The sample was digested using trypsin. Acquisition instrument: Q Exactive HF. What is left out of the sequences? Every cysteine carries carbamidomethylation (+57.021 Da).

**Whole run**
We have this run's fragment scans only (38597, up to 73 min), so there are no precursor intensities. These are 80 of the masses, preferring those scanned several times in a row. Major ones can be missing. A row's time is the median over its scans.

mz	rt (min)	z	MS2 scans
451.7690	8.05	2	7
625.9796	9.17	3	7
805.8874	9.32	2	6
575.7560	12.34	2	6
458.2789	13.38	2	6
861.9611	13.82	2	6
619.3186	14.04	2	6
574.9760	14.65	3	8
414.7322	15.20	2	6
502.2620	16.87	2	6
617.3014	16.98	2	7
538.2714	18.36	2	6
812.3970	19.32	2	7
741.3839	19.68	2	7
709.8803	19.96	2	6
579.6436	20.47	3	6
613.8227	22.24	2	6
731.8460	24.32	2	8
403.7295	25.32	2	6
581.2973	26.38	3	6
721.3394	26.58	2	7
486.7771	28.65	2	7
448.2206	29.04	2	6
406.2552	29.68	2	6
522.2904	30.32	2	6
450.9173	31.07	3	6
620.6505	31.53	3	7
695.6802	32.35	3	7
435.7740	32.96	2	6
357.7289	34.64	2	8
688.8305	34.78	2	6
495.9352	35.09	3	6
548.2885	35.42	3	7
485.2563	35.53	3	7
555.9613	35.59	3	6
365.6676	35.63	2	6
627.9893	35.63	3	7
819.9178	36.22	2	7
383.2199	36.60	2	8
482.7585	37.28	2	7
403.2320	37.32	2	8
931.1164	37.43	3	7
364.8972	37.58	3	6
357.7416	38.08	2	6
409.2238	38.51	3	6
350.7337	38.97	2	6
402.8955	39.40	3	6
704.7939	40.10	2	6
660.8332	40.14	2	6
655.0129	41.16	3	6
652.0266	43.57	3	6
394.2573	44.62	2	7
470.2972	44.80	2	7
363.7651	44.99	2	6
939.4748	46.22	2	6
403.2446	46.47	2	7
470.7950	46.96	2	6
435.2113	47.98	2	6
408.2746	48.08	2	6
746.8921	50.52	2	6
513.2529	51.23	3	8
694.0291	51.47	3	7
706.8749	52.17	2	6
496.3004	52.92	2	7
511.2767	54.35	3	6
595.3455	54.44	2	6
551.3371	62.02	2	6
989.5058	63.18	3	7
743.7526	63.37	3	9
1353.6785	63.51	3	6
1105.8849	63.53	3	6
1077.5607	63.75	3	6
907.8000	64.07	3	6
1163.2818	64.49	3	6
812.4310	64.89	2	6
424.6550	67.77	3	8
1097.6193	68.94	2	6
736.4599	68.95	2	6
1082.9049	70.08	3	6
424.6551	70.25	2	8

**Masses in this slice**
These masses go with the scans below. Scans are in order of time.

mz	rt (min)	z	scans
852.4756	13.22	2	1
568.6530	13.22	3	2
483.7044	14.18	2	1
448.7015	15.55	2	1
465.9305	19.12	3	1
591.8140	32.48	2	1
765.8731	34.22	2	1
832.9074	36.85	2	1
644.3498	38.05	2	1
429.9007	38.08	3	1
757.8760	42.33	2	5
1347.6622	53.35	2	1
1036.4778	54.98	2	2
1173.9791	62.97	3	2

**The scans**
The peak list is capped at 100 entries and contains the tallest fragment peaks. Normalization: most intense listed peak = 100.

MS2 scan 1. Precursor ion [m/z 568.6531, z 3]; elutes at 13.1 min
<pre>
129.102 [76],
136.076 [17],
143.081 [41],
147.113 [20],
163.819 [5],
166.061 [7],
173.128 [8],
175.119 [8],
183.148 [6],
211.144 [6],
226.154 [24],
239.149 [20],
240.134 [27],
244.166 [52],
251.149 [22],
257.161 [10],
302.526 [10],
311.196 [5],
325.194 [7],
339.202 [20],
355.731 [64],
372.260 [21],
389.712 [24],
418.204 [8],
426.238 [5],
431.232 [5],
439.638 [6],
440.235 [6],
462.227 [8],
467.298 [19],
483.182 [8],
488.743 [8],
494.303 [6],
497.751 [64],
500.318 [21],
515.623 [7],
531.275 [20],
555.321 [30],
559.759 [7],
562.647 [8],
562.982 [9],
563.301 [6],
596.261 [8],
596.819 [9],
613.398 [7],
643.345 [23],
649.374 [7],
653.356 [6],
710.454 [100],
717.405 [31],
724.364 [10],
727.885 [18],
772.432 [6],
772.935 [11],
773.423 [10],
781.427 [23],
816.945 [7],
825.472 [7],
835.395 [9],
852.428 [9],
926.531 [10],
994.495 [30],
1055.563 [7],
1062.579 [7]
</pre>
Interpretation: AAQKLHETDPLQKPK [99%]
Peak identities:
ion	m/z
y1	147.113
y2	244.166
y3	372.260
y4	500.318
y5	613.398
y6	710.454
y6^2	355.731
y7	825.472
y8	926.531
y9	1055.563
y10^2	596.819
y11^2	653.356
y12^2	717.405
y13^2	781.427
y14^2	816.945
b2	143.081
b6	649.374
b6^2	325.194
b7^2	389.712
b8^2	440.235
b9	994.495
b9^2	497.751
y1-H2O	129.102
y2-H2O	226.154
y13-H2O^2	772.432
y13-NH3^2	772.935
b5-H2O	494.303
b8-H2O^2	431.232
b9-H2O^2	488.743
p-H2O^3	562.647
p-NH3^3	562.982
internal PL-CO	183.148
internal PL	211.144
internal LH	251.149
internal QK	257.161
internal PLQ	339.202
internal PLQK	467.298
internal HETD	483.182

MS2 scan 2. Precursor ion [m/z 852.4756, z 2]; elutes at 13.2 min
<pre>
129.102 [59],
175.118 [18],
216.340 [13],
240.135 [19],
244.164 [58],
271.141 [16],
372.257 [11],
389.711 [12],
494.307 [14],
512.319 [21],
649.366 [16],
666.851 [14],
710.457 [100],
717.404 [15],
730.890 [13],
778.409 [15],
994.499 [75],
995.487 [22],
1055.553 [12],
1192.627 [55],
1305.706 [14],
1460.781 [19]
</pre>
Same neutral mass as scan 1, at another charge and at about the same time. The peaks in common include scan 1's b6, b7^2, b9, y2, y3, y6, y9 and y12^2.
Interpretation: AAQKLHETDPLQKPK [99%]
Peak identities:
ion	m/z
y2	244.164
y3	372.257
y6	710.457
y9	1055.553
y10	1192.627
y11	1305.706
y12^2	717.404
b3	271.141
b5	512.319
b6	649.366
b7	778.409
b7^2	389.711
b9	994.499
b12^2	666.851
b13	1460.781
b13^2	730.890
y1-H2O	129.102
b5-H2O	494.307

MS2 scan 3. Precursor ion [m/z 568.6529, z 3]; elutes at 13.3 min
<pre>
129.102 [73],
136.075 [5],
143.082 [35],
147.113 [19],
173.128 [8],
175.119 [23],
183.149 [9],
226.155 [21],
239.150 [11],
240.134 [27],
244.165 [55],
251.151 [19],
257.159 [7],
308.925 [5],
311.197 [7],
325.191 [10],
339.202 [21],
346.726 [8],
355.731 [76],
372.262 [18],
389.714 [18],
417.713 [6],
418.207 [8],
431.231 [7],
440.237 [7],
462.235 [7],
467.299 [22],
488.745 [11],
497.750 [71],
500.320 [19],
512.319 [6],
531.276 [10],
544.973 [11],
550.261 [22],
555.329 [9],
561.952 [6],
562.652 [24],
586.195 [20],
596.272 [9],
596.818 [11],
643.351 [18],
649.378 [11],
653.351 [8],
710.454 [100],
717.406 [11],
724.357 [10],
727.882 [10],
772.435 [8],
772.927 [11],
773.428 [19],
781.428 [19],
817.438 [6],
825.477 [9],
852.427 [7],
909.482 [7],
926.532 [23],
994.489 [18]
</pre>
The same neutral mass as scan 2, in a different charge state and at about the same time. The peaks in common include that scan's b5, b6, b7^2, b9, y2, y3, y6 and y12^2.
Interpretation: AAQKLHETDPLQKPK [99%]
Peak identities:
ion	m/z
y1	147.113
y2	244.165
y3	372.262
y4	500.320
y6	710.454
y6^2	355.731
y7	825.477
y8	926.532
y10^2	596.818
y11^2	653.351
y12^2	717.406
y13^2	781.428
y14^3	544.973
b2	143.082
b5	512.319
b6	649.378
b6^2	325.191
b7^2	389.714
b8^2	440.237
b9	994.489
b9^2	497.750
y1-H2O	129.102
y2-H2O	226.155
y13-H2O^2	772.435
y13-NH3^2	772.927
b8-H2O^2	431.231
b9-H2O^2	488.745
p-H2O^3	562.652
internal LH	251.151
internal QK	257.159
internal PLQ	339.202
internal PLQK	467.299
y13-NH3^2 iso1	773.428

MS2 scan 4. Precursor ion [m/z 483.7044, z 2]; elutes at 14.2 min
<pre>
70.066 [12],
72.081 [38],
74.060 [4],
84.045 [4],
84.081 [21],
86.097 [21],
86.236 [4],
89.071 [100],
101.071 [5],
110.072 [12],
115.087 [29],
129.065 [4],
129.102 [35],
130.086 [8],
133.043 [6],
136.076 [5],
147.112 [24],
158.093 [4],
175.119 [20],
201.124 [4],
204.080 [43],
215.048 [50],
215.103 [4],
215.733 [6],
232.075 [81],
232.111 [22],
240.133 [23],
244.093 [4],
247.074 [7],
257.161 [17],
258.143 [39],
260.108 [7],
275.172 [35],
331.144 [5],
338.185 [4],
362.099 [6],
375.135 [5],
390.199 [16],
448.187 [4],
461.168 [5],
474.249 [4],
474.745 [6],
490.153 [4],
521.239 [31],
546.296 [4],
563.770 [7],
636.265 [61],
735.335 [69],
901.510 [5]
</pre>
Interpretation: ACVDMDQK [99%]
Peak identities:
ion	m/z
y1	147.112
y2	275.172
y3	390.199
y4	521.239
y5	636.265
y6	735.335
y7^2	448.187
b2	232.075
b3	331.144
y1-H2O	129.102
y1-NH3	130.086
y2-H2O	257.161
y2-NH3	258.143
a2	204.080
internal VD	215.103
internal CV-CO	232.111
internal DQ	244.093
internal DM	247.074
internal CV	260.108
internal DMD	362.099
internal CVD	375.135
internal VDMD	461.168
imm(V)	72.081
imm(Q-NH3)	84.045
imm(K-NH3)	84.081
imm(Q)	101.071
imm(C(cam))	133.043

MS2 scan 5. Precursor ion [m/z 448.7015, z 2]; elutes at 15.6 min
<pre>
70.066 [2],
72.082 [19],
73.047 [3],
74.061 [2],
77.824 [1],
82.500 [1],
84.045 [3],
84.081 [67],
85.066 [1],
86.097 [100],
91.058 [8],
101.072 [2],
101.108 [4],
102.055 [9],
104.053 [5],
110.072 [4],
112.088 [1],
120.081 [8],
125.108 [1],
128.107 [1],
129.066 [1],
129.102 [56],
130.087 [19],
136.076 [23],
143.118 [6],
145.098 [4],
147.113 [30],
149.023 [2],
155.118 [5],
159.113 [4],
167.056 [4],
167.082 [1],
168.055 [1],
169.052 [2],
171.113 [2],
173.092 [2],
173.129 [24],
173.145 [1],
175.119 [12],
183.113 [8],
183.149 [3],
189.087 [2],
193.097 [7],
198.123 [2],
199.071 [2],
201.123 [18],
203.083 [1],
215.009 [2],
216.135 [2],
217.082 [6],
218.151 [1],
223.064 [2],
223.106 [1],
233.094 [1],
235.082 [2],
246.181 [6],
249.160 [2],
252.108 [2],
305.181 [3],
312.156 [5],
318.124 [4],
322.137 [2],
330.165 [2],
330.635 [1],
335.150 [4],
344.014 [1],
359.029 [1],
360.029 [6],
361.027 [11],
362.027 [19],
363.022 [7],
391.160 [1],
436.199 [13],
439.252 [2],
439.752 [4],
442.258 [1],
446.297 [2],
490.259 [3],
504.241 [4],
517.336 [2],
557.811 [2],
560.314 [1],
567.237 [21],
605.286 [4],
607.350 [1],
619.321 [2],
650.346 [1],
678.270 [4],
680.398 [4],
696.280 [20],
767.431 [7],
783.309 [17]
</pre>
Interpretation: LSEMTCR [99%]
Peak identities:
ion	m/z
y1	175.119
y2	335.150
y3	436.199
y4	567.237
y5	696.280
y6	783.309
b2	201.123
b3	330.165
y2-NH3	318.124
y5-H2O	678.270
b2-H2O	183.113
b3-H2O	312.156
a2	173.129
imm(T)	74.061
imm(E-H2O)	84.045
imm(L/I)	86.097
imm(E)	102.055
imm(M)	104.053
imm(R-NH3)	112.088

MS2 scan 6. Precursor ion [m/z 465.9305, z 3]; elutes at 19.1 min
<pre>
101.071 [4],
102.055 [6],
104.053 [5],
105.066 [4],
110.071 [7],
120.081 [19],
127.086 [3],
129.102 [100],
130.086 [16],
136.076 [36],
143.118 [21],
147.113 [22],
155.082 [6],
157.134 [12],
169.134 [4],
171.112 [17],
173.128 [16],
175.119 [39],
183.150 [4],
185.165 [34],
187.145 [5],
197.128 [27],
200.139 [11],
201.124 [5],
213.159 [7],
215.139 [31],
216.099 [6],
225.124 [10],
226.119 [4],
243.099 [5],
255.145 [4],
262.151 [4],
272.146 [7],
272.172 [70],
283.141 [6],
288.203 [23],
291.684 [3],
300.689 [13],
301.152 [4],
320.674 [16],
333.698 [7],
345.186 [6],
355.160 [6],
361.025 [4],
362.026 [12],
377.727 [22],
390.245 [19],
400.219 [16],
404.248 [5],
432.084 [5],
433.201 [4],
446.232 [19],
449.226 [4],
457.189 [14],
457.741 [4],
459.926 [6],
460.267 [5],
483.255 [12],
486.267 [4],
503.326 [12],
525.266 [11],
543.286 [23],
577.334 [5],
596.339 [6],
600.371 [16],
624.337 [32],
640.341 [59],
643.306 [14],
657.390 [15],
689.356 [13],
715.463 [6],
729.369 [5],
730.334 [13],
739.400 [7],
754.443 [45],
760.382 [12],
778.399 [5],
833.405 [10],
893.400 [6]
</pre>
Interpretation: ELGDKVPGPVKEK [90%]
Peak identities:
ion	m/z
y1	147.113
y3	404.248
y4	503.326
y5	600.371
y5^2	300.689
y6	657.390
y7	754.443
y7^2	377.727
y11^2	577.334
b5	543.286
b5^2	272.146
b7	739.400
y1-H2O	129.102
y1-NH3	130.086
y5-H2O^2	291.684
b2-H2O	225.124
b5-H2O	525.266
b6-H2O	624.337
b8-H2O	778.399
a1	102.055
a2	215.139
p-H2O^3	459.926
internal GDK	301.152
internal GDKV	400.219

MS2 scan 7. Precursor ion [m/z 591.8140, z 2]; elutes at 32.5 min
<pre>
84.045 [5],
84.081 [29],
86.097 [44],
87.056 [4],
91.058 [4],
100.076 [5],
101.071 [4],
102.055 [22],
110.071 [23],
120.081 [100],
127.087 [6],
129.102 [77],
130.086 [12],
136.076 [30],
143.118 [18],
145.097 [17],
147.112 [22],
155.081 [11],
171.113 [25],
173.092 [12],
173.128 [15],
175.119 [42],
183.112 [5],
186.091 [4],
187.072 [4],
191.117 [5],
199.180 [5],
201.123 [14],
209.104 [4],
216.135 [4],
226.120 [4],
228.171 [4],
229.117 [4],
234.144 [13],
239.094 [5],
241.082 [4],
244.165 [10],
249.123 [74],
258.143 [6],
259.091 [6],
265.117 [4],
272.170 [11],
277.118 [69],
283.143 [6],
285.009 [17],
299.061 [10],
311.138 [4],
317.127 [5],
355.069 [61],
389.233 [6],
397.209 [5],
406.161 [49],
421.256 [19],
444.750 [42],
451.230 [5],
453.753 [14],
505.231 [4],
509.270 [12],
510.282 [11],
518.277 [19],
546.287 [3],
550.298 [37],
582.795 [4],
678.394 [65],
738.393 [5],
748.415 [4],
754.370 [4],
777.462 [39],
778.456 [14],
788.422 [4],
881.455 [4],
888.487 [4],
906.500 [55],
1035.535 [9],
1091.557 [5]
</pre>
Interpretation: FEEVKEFVR [99%]
Peak identities:
ion	m/z
y1	175.119
y3	421.256
y4	550.298
y5	678.394
y6	777.462
y6^2	389.233
y7	906.500
y7^2	453.753
y8	1035.535
y8^2	518.277
b2	277.118
b3	406.161
b4	505.231
y7-H2O	888.487
y7-H2O^2	444.750
y8-H2O^2	509.270
a2	249.123
internal EV-CO	201.123
internal VK	228.171
internal EV	229.117
internal EE-H2O	241.082
internal KE	258.143
internal EE	259.091
imm(E-H2O)	84.045
imm(K-NH3)	84.081
imm(E)	102.055
imm(F)	120.081

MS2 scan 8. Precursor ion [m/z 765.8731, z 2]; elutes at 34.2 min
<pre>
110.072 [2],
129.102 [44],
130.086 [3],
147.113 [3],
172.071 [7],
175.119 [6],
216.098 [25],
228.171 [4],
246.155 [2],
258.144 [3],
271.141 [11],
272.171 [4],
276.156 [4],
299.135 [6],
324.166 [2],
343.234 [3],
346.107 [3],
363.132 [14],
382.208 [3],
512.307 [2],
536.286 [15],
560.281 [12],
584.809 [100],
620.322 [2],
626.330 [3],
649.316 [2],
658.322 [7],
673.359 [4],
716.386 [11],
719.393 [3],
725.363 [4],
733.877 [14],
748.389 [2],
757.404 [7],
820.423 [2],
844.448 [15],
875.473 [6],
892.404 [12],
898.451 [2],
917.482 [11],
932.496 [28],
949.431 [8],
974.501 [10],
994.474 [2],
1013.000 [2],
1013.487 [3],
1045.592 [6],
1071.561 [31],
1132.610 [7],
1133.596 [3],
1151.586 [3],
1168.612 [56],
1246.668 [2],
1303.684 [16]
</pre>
Interpretation: TNM(ox)PPGPFISSNPR [99%]
Peak identities:
ion	m/z
y1	175.119
y2	272.171
y5	560.281
y6	673.359
y7	820.423
y8	917.482
y9	974.501
y10	1071.561
y10^2	536.286
y11	1168.612
y11^2	584.809
y12^2	658.322
b2	216.098
b3	363.132
y11-NH3	1151.586
y12-CH4SO^2	626.330
y12-H2O^2	649.316
b3-CH4SO	299.135
b3-NH3	346.107
p-CH4SO^2	733.877

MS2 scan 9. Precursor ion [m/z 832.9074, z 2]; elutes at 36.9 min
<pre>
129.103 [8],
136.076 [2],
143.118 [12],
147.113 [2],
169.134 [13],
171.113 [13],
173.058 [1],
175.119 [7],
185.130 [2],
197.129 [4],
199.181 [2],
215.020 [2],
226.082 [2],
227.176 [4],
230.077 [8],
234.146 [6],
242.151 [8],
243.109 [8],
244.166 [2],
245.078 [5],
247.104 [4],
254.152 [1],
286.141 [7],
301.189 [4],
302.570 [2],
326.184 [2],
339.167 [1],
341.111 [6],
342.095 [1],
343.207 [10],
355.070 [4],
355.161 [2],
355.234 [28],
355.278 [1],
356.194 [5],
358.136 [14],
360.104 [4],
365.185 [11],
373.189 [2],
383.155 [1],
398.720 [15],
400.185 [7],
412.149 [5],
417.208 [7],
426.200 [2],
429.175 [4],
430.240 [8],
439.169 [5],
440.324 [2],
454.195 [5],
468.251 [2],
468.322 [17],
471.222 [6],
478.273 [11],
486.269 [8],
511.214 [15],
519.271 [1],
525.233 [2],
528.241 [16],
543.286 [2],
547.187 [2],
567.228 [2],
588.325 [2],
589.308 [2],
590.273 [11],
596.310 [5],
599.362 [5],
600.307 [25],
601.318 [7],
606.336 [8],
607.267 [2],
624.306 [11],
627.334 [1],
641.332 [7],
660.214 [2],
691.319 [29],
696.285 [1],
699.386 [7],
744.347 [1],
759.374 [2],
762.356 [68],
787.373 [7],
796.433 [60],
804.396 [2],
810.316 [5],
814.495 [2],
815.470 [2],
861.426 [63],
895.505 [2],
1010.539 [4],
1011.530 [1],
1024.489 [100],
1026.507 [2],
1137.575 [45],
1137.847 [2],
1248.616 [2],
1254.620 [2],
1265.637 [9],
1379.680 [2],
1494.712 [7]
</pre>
Interpretation: AVDNQLYVATCSPAR [99%]
Peak identities:
ion	m/z
y1	175.119
y3	343.207
y4	430.240
y5	590.273
y6	691.319
y7	762.356
y8	861.426
y9	1024.489
y10	1137.575
y11	1265.637
y12	1379.680
y13	1494.712
b2	171.113
b3	286.141
b4	400.185
b5	528.241
b6	641.332
b7	804.396
y3-NH3	326.184
y7-H2O	744.347
y11-NH3	1248.616
b4-NH3	383.155
b5-NH3	511.214
b6-NH3	624.306
b7-NH3	787.373
a2	143.118
internal DN	230.077
internal QL	242.151
internal NQ	243.109
internal NQL	356.194
internal DNQ	358.136
internal DNQL	471.222
imm(Y)	136.076

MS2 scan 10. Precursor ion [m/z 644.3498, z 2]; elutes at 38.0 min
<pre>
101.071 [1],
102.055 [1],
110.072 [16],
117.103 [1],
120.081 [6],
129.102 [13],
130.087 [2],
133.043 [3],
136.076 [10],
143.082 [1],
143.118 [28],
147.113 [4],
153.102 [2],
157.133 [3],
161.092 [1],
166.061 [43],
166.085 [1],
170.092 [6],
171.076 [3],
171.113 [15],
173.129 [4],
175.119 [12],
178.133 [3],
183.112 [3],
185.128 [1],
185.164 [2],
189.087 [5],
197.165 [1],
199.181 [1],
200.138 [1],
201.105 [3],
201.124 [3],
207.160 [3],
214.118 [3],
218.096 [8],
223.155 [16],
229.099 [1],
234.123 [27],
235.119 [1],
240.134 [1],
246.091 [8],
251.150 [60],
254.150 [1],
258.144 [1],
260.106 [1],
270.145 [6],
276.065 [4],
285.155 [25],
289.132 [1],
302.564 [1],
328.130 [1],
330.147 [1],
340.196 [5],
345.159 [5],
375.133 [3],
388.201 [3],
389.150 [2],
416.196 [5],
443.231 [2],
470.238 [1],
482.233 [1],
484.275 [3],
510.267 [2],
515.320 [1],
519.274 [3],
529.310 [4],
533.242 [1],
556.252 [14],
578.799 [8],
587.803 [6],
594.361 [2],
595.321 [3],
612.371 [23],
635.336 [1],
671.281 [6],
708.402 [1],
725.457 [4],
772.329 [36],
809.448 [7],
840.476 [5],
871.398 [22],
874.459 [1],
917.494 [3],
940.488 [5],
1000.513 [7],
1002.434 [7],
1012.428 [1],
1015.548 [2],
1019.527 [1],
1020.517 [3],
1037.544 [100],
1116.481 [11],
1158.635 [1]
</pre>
Interpretation: IHPMTIISGYR [99%]
Peak identities:
ion	m/z
y1	175.119
y4	482.233
y5	595.321
y6	708.402
y7	809.448
y8	940.488
y9	1037.544
y9^2	519.274
y10^2	587.803
b2	251.150
y9-H2O	1019.527
y9-NH3	1020.517
y9-H2O^2	510.267
y10-H2O^2	578.799
a2	223.155
p-H2O^2	635.336
internal ISG-H2O	240.134
internal ISG	258.144
internal PMT	330.147
internal PMTI	443.231
imm(H)	110.072
imm(Y)	136.076
Further peaks fit a co-eluting peptide: STVCDIPPTGLK (2+), giving y1 147.113, b2 189.087, y5 515.320, y6 612.371, y7 725.457, y8 840.476, y9 1000.513

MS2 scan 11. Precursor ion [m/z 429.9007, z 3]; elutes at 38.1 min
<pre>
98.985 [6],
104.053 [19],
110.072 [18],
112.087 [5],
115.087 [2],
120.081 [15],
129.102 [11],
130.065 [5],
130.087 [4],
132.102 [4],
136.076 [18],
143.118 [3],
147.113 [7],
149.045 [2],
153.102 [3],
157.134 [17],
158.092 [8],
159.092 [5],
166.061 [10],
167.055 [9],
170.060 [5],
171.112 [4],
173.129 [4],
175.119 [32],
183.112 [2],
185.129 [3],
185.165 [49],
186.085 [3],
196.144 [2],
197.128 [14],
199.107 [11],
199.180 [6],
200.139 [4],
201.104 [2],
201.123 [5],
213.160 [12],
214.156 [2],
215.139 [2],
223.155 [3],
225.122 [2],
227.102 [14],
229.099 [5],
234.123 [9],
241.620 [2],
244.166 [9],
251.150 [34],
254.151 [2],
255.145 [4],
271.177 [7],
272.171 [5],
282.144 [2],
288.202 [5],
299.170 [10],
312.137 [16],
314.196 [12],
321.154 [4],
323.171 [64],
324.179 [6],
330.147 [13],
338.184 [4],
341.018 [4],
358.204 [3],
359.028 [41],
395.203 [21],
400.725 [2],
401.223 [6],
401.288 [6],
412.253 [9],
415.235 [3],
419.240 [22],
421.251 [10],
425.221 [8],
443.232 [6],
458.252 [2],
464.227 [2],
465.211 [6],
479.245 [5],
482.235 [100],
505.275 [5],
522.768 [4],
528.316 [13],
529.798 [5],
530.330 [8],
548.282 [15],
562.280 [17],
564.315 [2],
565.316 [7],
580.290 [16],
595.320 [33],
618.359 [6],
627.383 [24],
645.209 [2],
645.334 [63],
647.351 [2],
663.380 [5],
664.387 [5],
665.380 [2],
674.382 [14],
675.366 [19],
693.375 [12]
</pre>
The same neutral mass as scan 10, in a different charge state and at about the same time. Recurring here: that scan's b2, y1, y4 and y5.
Interpretation: IHPMTIISGYR [99%]
Peak identities:
ion	m/z
y1	175.119
y2	338.184
y3	395.203
y4	482.235
y4^2	241.620
y5	595.320
b2	251.150
b4	479.245
b5	580.290
b6	693.375
y1-NH3	158.092
y2-NH3	321.154
y4-H2O	464.227
y4-NH3	465.211
b5-H2O	562.280
b6-H2O	675.366
b10-H2O^2	548.282
a2	223.155
a6	665.380
internal PMT-H2O	312.137
internal PMT	330.147
internal PMTI	443.232
imm(M)	104.053
imm(H)	110.072
imm(R-NH3)	112.087
imm(Y)	136.076
Further peaks fit a co-eluting peptide: KAAVSAMPELLR (3+), giving b2 200.139, b3 271.177, y2 288.202, y3 401.288, b6 528.316, y4 530.330, y5 627.383

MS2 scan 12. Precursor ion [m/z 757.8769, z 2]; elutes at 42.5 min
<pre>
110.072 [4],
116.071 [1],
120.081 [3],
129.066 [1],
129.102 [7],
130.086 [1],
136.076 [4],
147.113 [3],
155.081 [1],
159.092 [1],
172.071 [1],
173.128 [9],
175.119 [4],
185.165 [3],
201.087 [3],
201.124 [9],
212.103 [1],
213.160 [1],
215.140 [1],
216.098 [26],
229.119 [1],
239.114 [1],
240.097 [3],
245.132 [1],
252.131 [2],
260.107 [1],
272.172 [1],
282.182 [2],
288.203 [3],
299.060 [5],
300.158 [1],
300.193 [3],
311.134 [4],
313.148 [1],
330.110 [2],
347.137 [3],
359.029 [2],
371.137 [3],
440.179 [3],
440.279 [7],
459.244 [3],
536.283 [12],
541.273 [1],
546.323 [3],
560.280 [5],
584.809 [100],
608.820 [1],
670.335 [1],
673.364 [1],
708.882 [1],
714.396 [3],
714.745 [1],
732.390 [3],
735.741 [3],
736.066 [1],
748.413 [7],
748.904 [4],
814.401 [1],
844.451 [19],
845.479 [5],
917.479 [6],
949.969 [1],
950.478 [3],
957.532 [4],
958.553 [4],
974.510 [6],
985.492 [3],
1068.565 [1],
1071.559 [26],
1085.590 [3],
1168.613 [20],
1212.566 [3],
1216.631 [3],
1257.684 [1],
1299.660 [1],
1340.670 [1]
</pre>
Against scan 8, this peptide measures about 15.99 Da lighter. The peaks in common include scan 8's y5, y6, y8, y9, y10, y10^2, y11 and y11^2. Moved by the same mass: that scan's b3 to 347.137.
Interpretation: TNMPPGPFISSNPR [99%]
Peak identities:
ion	m/z
y1	175.119
y2	272.172
y5	560.280
y6	673.364
y8	917.479
y8^2	459.244
y9	974.510
y10	1071.559
y10^2	536.283
y11	1168.613
y11^2	584.809
y12	1299.660
b2	216.098
b3	347.137
b3-NH3	330.110
internal PG	155.081
internal IS-CO	173.128
internal IS	201.124
internal NP	212.103
imm(F)	120.081
Further peaks fit a co-eluting peptide: QQAEVILADGQLTK (2+), giving y1 147.113, y5 546.323, y7 732.390, y8 845.479, y9 958.553

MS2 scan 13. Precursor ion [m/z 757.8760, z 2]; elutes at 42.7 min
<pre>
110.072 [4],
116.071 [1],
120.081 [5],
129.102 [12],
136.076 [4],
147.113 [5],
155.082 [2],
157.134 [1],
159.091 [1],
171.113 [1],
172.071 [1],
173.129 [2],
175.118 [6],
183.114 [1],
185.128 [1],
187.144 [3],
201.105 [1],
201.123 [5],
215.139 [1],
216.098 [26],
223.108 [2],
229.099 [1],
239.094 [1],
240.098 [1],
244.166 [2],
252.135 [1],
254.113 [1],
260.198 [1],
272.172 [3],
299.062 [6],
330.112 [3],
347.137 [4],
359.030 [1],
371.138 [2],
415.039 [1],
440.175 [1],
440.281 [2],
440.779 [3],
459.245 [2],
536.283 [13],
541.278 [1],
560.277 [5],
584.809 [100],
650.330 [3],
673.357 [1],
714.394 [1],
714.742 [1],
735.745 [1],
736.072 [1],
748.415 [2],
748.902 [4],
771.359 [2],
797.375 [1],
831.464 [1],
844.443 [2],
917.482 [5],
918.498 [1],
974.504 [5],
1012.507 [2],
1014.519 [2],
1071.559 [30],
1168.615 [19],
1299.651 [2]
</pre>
The same precursor as scan 12 and at about the same time. The peaks in common include scan 12's y8, y8^2, y9, y10, y10^2, y11, y11^2 and y12.
Interpretation: TNMPPGPFISSNPR [99%]
Peak identities:
ion	m/z
y1	175.118
y2	272.172
y5	560.277
y6	673.357
y8	917.482
y8^2	459.245
y9	974.504
y10	1071.559
y10^2	536.283
y11	1168.615
y11^2	584.809
y12	1299.651
y12^2	650.330
b2	216.098
b3	347.137
b3-NH3	330.112
internal PG	155.082
internal IS-CO	173.129
internal IS-H2O	183.114
internal MP-CO	201.105
internal IS	201.123
internal MP	229.099
internal PPG	252.135
imm(F)	120.081

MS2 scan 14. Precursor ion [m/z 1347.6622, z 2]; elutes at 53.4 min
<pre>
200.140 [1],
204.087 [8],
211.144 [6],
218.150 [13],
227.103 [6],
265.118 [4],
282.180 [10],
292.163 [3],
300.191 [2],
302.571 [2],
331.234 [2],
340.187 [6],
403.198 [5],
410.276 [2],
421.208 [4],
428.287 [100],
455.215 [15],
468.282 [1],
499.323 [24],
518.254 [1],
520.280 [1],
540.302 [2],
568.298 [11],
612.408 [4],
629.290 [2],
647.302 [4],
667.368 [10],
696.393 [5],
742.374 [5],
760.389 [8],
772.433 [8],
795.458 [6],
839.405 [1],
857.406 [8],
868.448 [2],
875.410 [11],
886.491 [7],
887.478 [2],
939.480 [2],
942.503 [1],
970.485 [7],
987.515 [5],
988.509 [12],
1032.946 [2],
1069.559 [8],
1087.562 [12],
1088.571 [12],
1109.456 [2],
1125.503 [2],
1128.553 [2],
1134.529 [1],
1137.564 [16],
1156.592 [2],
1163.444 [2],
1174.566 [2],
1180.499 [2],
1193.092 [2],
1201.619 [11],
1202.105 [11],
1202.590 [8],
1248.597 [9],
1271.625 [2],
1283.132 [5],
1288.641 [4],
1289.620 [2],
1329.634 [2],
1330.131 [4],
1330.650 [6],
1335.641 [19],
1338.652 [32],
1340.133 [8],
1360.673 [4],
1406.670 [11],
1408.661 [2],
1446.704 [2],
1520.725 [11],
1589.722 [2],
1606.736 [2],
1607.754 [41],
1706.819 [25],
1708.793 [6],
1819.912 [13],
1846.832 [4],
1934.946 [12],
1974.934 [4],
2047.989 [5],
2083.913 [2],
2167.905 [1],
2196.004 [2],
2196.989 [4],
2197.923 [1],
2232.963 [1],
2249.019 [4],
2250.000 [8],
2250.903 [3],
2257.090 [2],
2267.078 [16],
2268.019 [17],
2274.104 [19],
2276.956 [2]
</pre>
Interpretation: EYKPELDIVSNASCTTNCLAPLAK [99%]
Peak identities:
ion	m/z
y2	218.150
y3	331.234
y4	428.287
y5	499.323
y6	612.408
y7	772.433
y8	886.491
y9	987.515
y10	1088.571
y11	1248.597
y12	1335.641
y13	1406.670
y14	1520.725
y15	1607.754
y16	1706.819
y17	1819.912
y18	1934.946
y19	2047.989
y21	2274.104
y21^2	1137.564
y22^2	1201.619
y23^2	1283.132
b3	421.208
b4	518.254
b5	647.302
b6	760.389
b7	875.410
b8	988.509
b9	1087.562
b11	1288.641
b13	1446.704
b14	1606.736
b19	2196.004
y2-H2O	200.140
y4-H2O	410.276
y21-NH3	2257.090
y21-H2O^2	1128.553
y22-NH3^2	1193.092
b3-H2O	403.198
b5-H2O	629.290
b6-H2O	742.374
b7-H2O	857.406
b8-H2O	970.485
b9-H2O	1069.559
b10-H2O	1156.592
b11-NH3	1271.625
b14-NH3	1589.722
b18-H2O^2	1032.946
b20-H2O	2249.019
b20-NH3	2250.000
b20-NH3^2	1125.503
a2	265.118
p-H2O^2	1338.652
internal PL	211.144
internal PE	227.103
internal LAP	282.180
internal YK	292.163
internal IVS	300.191
internal PEL	340.187
internal PELD	455.215
internal KPEL	468.282
internal PELDI	568.298
internal PELDIV	667.368
b19 iso1	2196.989

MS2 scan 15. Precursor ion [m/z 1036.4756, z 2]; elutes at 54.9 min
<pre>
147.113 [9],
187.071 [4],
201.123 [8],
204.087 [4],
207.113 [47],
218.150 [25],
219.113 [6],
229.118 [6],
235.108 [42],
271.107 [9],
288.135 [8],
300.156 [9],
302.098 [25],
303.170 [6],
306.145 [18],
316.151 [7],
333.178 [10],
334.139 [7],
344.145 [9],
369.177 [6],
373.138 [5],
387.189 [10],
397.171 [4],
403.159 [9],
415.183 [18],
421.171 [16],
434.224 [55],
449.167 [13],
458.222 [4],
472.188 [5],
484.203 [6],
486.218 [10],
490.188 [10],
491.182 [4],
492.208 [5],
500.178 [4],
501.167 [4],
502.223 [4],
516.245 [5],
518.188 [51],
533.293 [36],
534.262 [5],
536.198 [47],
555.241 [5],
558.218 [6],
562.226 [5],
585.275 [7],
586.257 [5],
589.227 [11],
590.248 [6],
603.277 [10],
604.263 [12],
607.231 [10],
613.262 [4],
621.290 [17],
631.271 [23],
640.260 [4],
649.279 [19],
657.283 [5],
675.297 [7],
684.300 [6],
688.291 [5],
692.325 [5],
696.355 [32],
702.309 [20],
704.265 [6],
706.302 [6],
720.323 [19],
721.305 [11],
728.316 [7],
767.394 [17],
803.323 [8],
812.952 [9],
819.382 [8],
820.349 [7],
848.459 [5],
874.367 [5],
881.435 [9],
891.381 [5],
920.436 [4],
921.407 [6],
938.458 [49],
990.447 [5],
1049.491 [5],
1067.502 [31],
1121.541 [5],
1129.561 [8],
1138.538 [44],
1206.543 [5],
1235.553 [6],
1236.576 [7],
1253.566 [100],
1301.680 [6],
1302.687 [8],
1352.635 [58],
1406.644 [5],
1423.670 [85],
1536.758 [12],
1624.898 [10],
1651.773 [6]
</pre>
Interpretation: unknown

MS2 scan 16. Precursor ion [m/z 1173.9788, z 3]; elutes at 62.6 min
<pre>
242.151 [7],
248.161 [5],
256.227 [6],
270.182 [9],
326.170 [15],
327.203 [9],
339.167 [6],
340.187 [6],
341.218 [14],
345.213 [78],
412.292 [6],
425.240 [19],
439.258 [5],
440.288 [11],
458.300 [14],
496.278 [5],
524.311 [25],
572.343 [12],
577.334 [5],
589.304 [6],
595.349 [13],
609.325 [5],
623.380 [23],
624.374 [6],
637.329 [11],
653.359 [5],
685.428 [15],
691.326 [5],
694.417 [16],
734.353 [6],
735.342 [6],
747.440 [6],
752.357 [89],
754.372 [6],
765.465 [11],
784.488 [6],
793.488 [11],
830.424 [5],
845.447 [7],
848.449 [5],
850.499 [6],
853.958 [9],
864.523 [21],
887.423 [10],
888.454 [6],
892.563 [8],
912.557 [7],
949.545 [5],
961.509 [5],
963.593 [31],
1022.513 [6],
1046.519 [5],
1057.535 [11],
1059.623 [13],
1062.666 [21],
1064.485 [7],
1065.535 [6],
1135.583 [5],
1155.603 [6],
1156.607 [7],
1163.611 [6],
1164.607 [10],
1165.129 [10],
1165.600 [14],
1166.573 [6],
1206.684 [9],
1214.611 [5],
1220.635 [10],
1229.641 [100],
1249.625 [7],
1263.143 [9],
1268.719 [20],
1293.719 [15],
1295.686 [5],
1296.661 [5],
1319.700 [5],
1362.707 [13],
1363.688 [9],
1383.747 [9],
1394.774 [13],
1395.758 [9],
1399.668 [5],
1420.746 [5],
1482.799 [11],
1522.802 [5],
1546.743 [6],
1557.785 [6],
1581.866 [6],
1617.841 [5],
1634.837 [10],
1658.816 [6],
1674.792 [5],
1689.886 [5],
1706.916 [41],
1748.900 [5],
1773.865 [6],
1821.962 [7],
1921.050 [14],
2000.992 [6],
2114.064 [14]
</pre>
Interpretation: VGLVAPIDVVVPPGNTGLDPSQTSFFQVLNIPTK [98%]
Peak identities:
ion	m/z
y2	248.161
y3	345.213
y4	458.300
y5	572.343
y6	685.428
y7	784.488
y8	912.557
y9	1059.623
y10	1206.684
y11	1293.719
y12	1394.774
y15	1706.916
y15^2	853.958
y16	1821.962
y23^2	1229.641
b3	270.182
b5	440.288
b9	864.523
b10	963.593
b11	1062.666
y3-H2O	327.203
y15-NH3	1689.886
y15-NH3^2	845.447
y23-H2O^2	1220.635
y25-H2O^2	1319.700
b8-H2O	747.440
a5	412.292
internal PID	326.170
internal QVL	341.218
internal PIDV	425.240
internal PIDVV	524.311
internal PIDVVV	623.380

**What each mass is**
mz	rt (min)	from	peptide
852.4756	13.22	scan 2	AAQKLHETDPLQKPK
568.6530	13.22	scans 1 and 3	AAQKLHETDPLQKPK
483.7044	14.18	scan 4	ACVDMDQK
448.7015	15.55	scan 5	LSEMTCR
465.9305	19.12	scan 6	ELGDKVPGPVKEK
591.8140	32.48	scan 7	FEEVKEFVR
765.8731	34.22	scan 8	TNM(ox)PPGPFISSNPR
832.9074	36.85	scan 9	AVDNQLYVATCSPAR
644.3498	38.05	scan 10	IHPMTIISGYR
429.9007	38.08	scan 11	IHPMTIISGYR
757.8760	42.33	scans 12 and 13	TNMPPGPFISSNPR
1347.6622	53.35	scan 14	EYKPELDIVSNASCTTNCLAPLAK
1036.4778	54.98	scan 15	unknown
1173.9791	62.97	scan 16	VGLVAPIDVVVPPGNTGLDPSQTSFFQVLNIPTK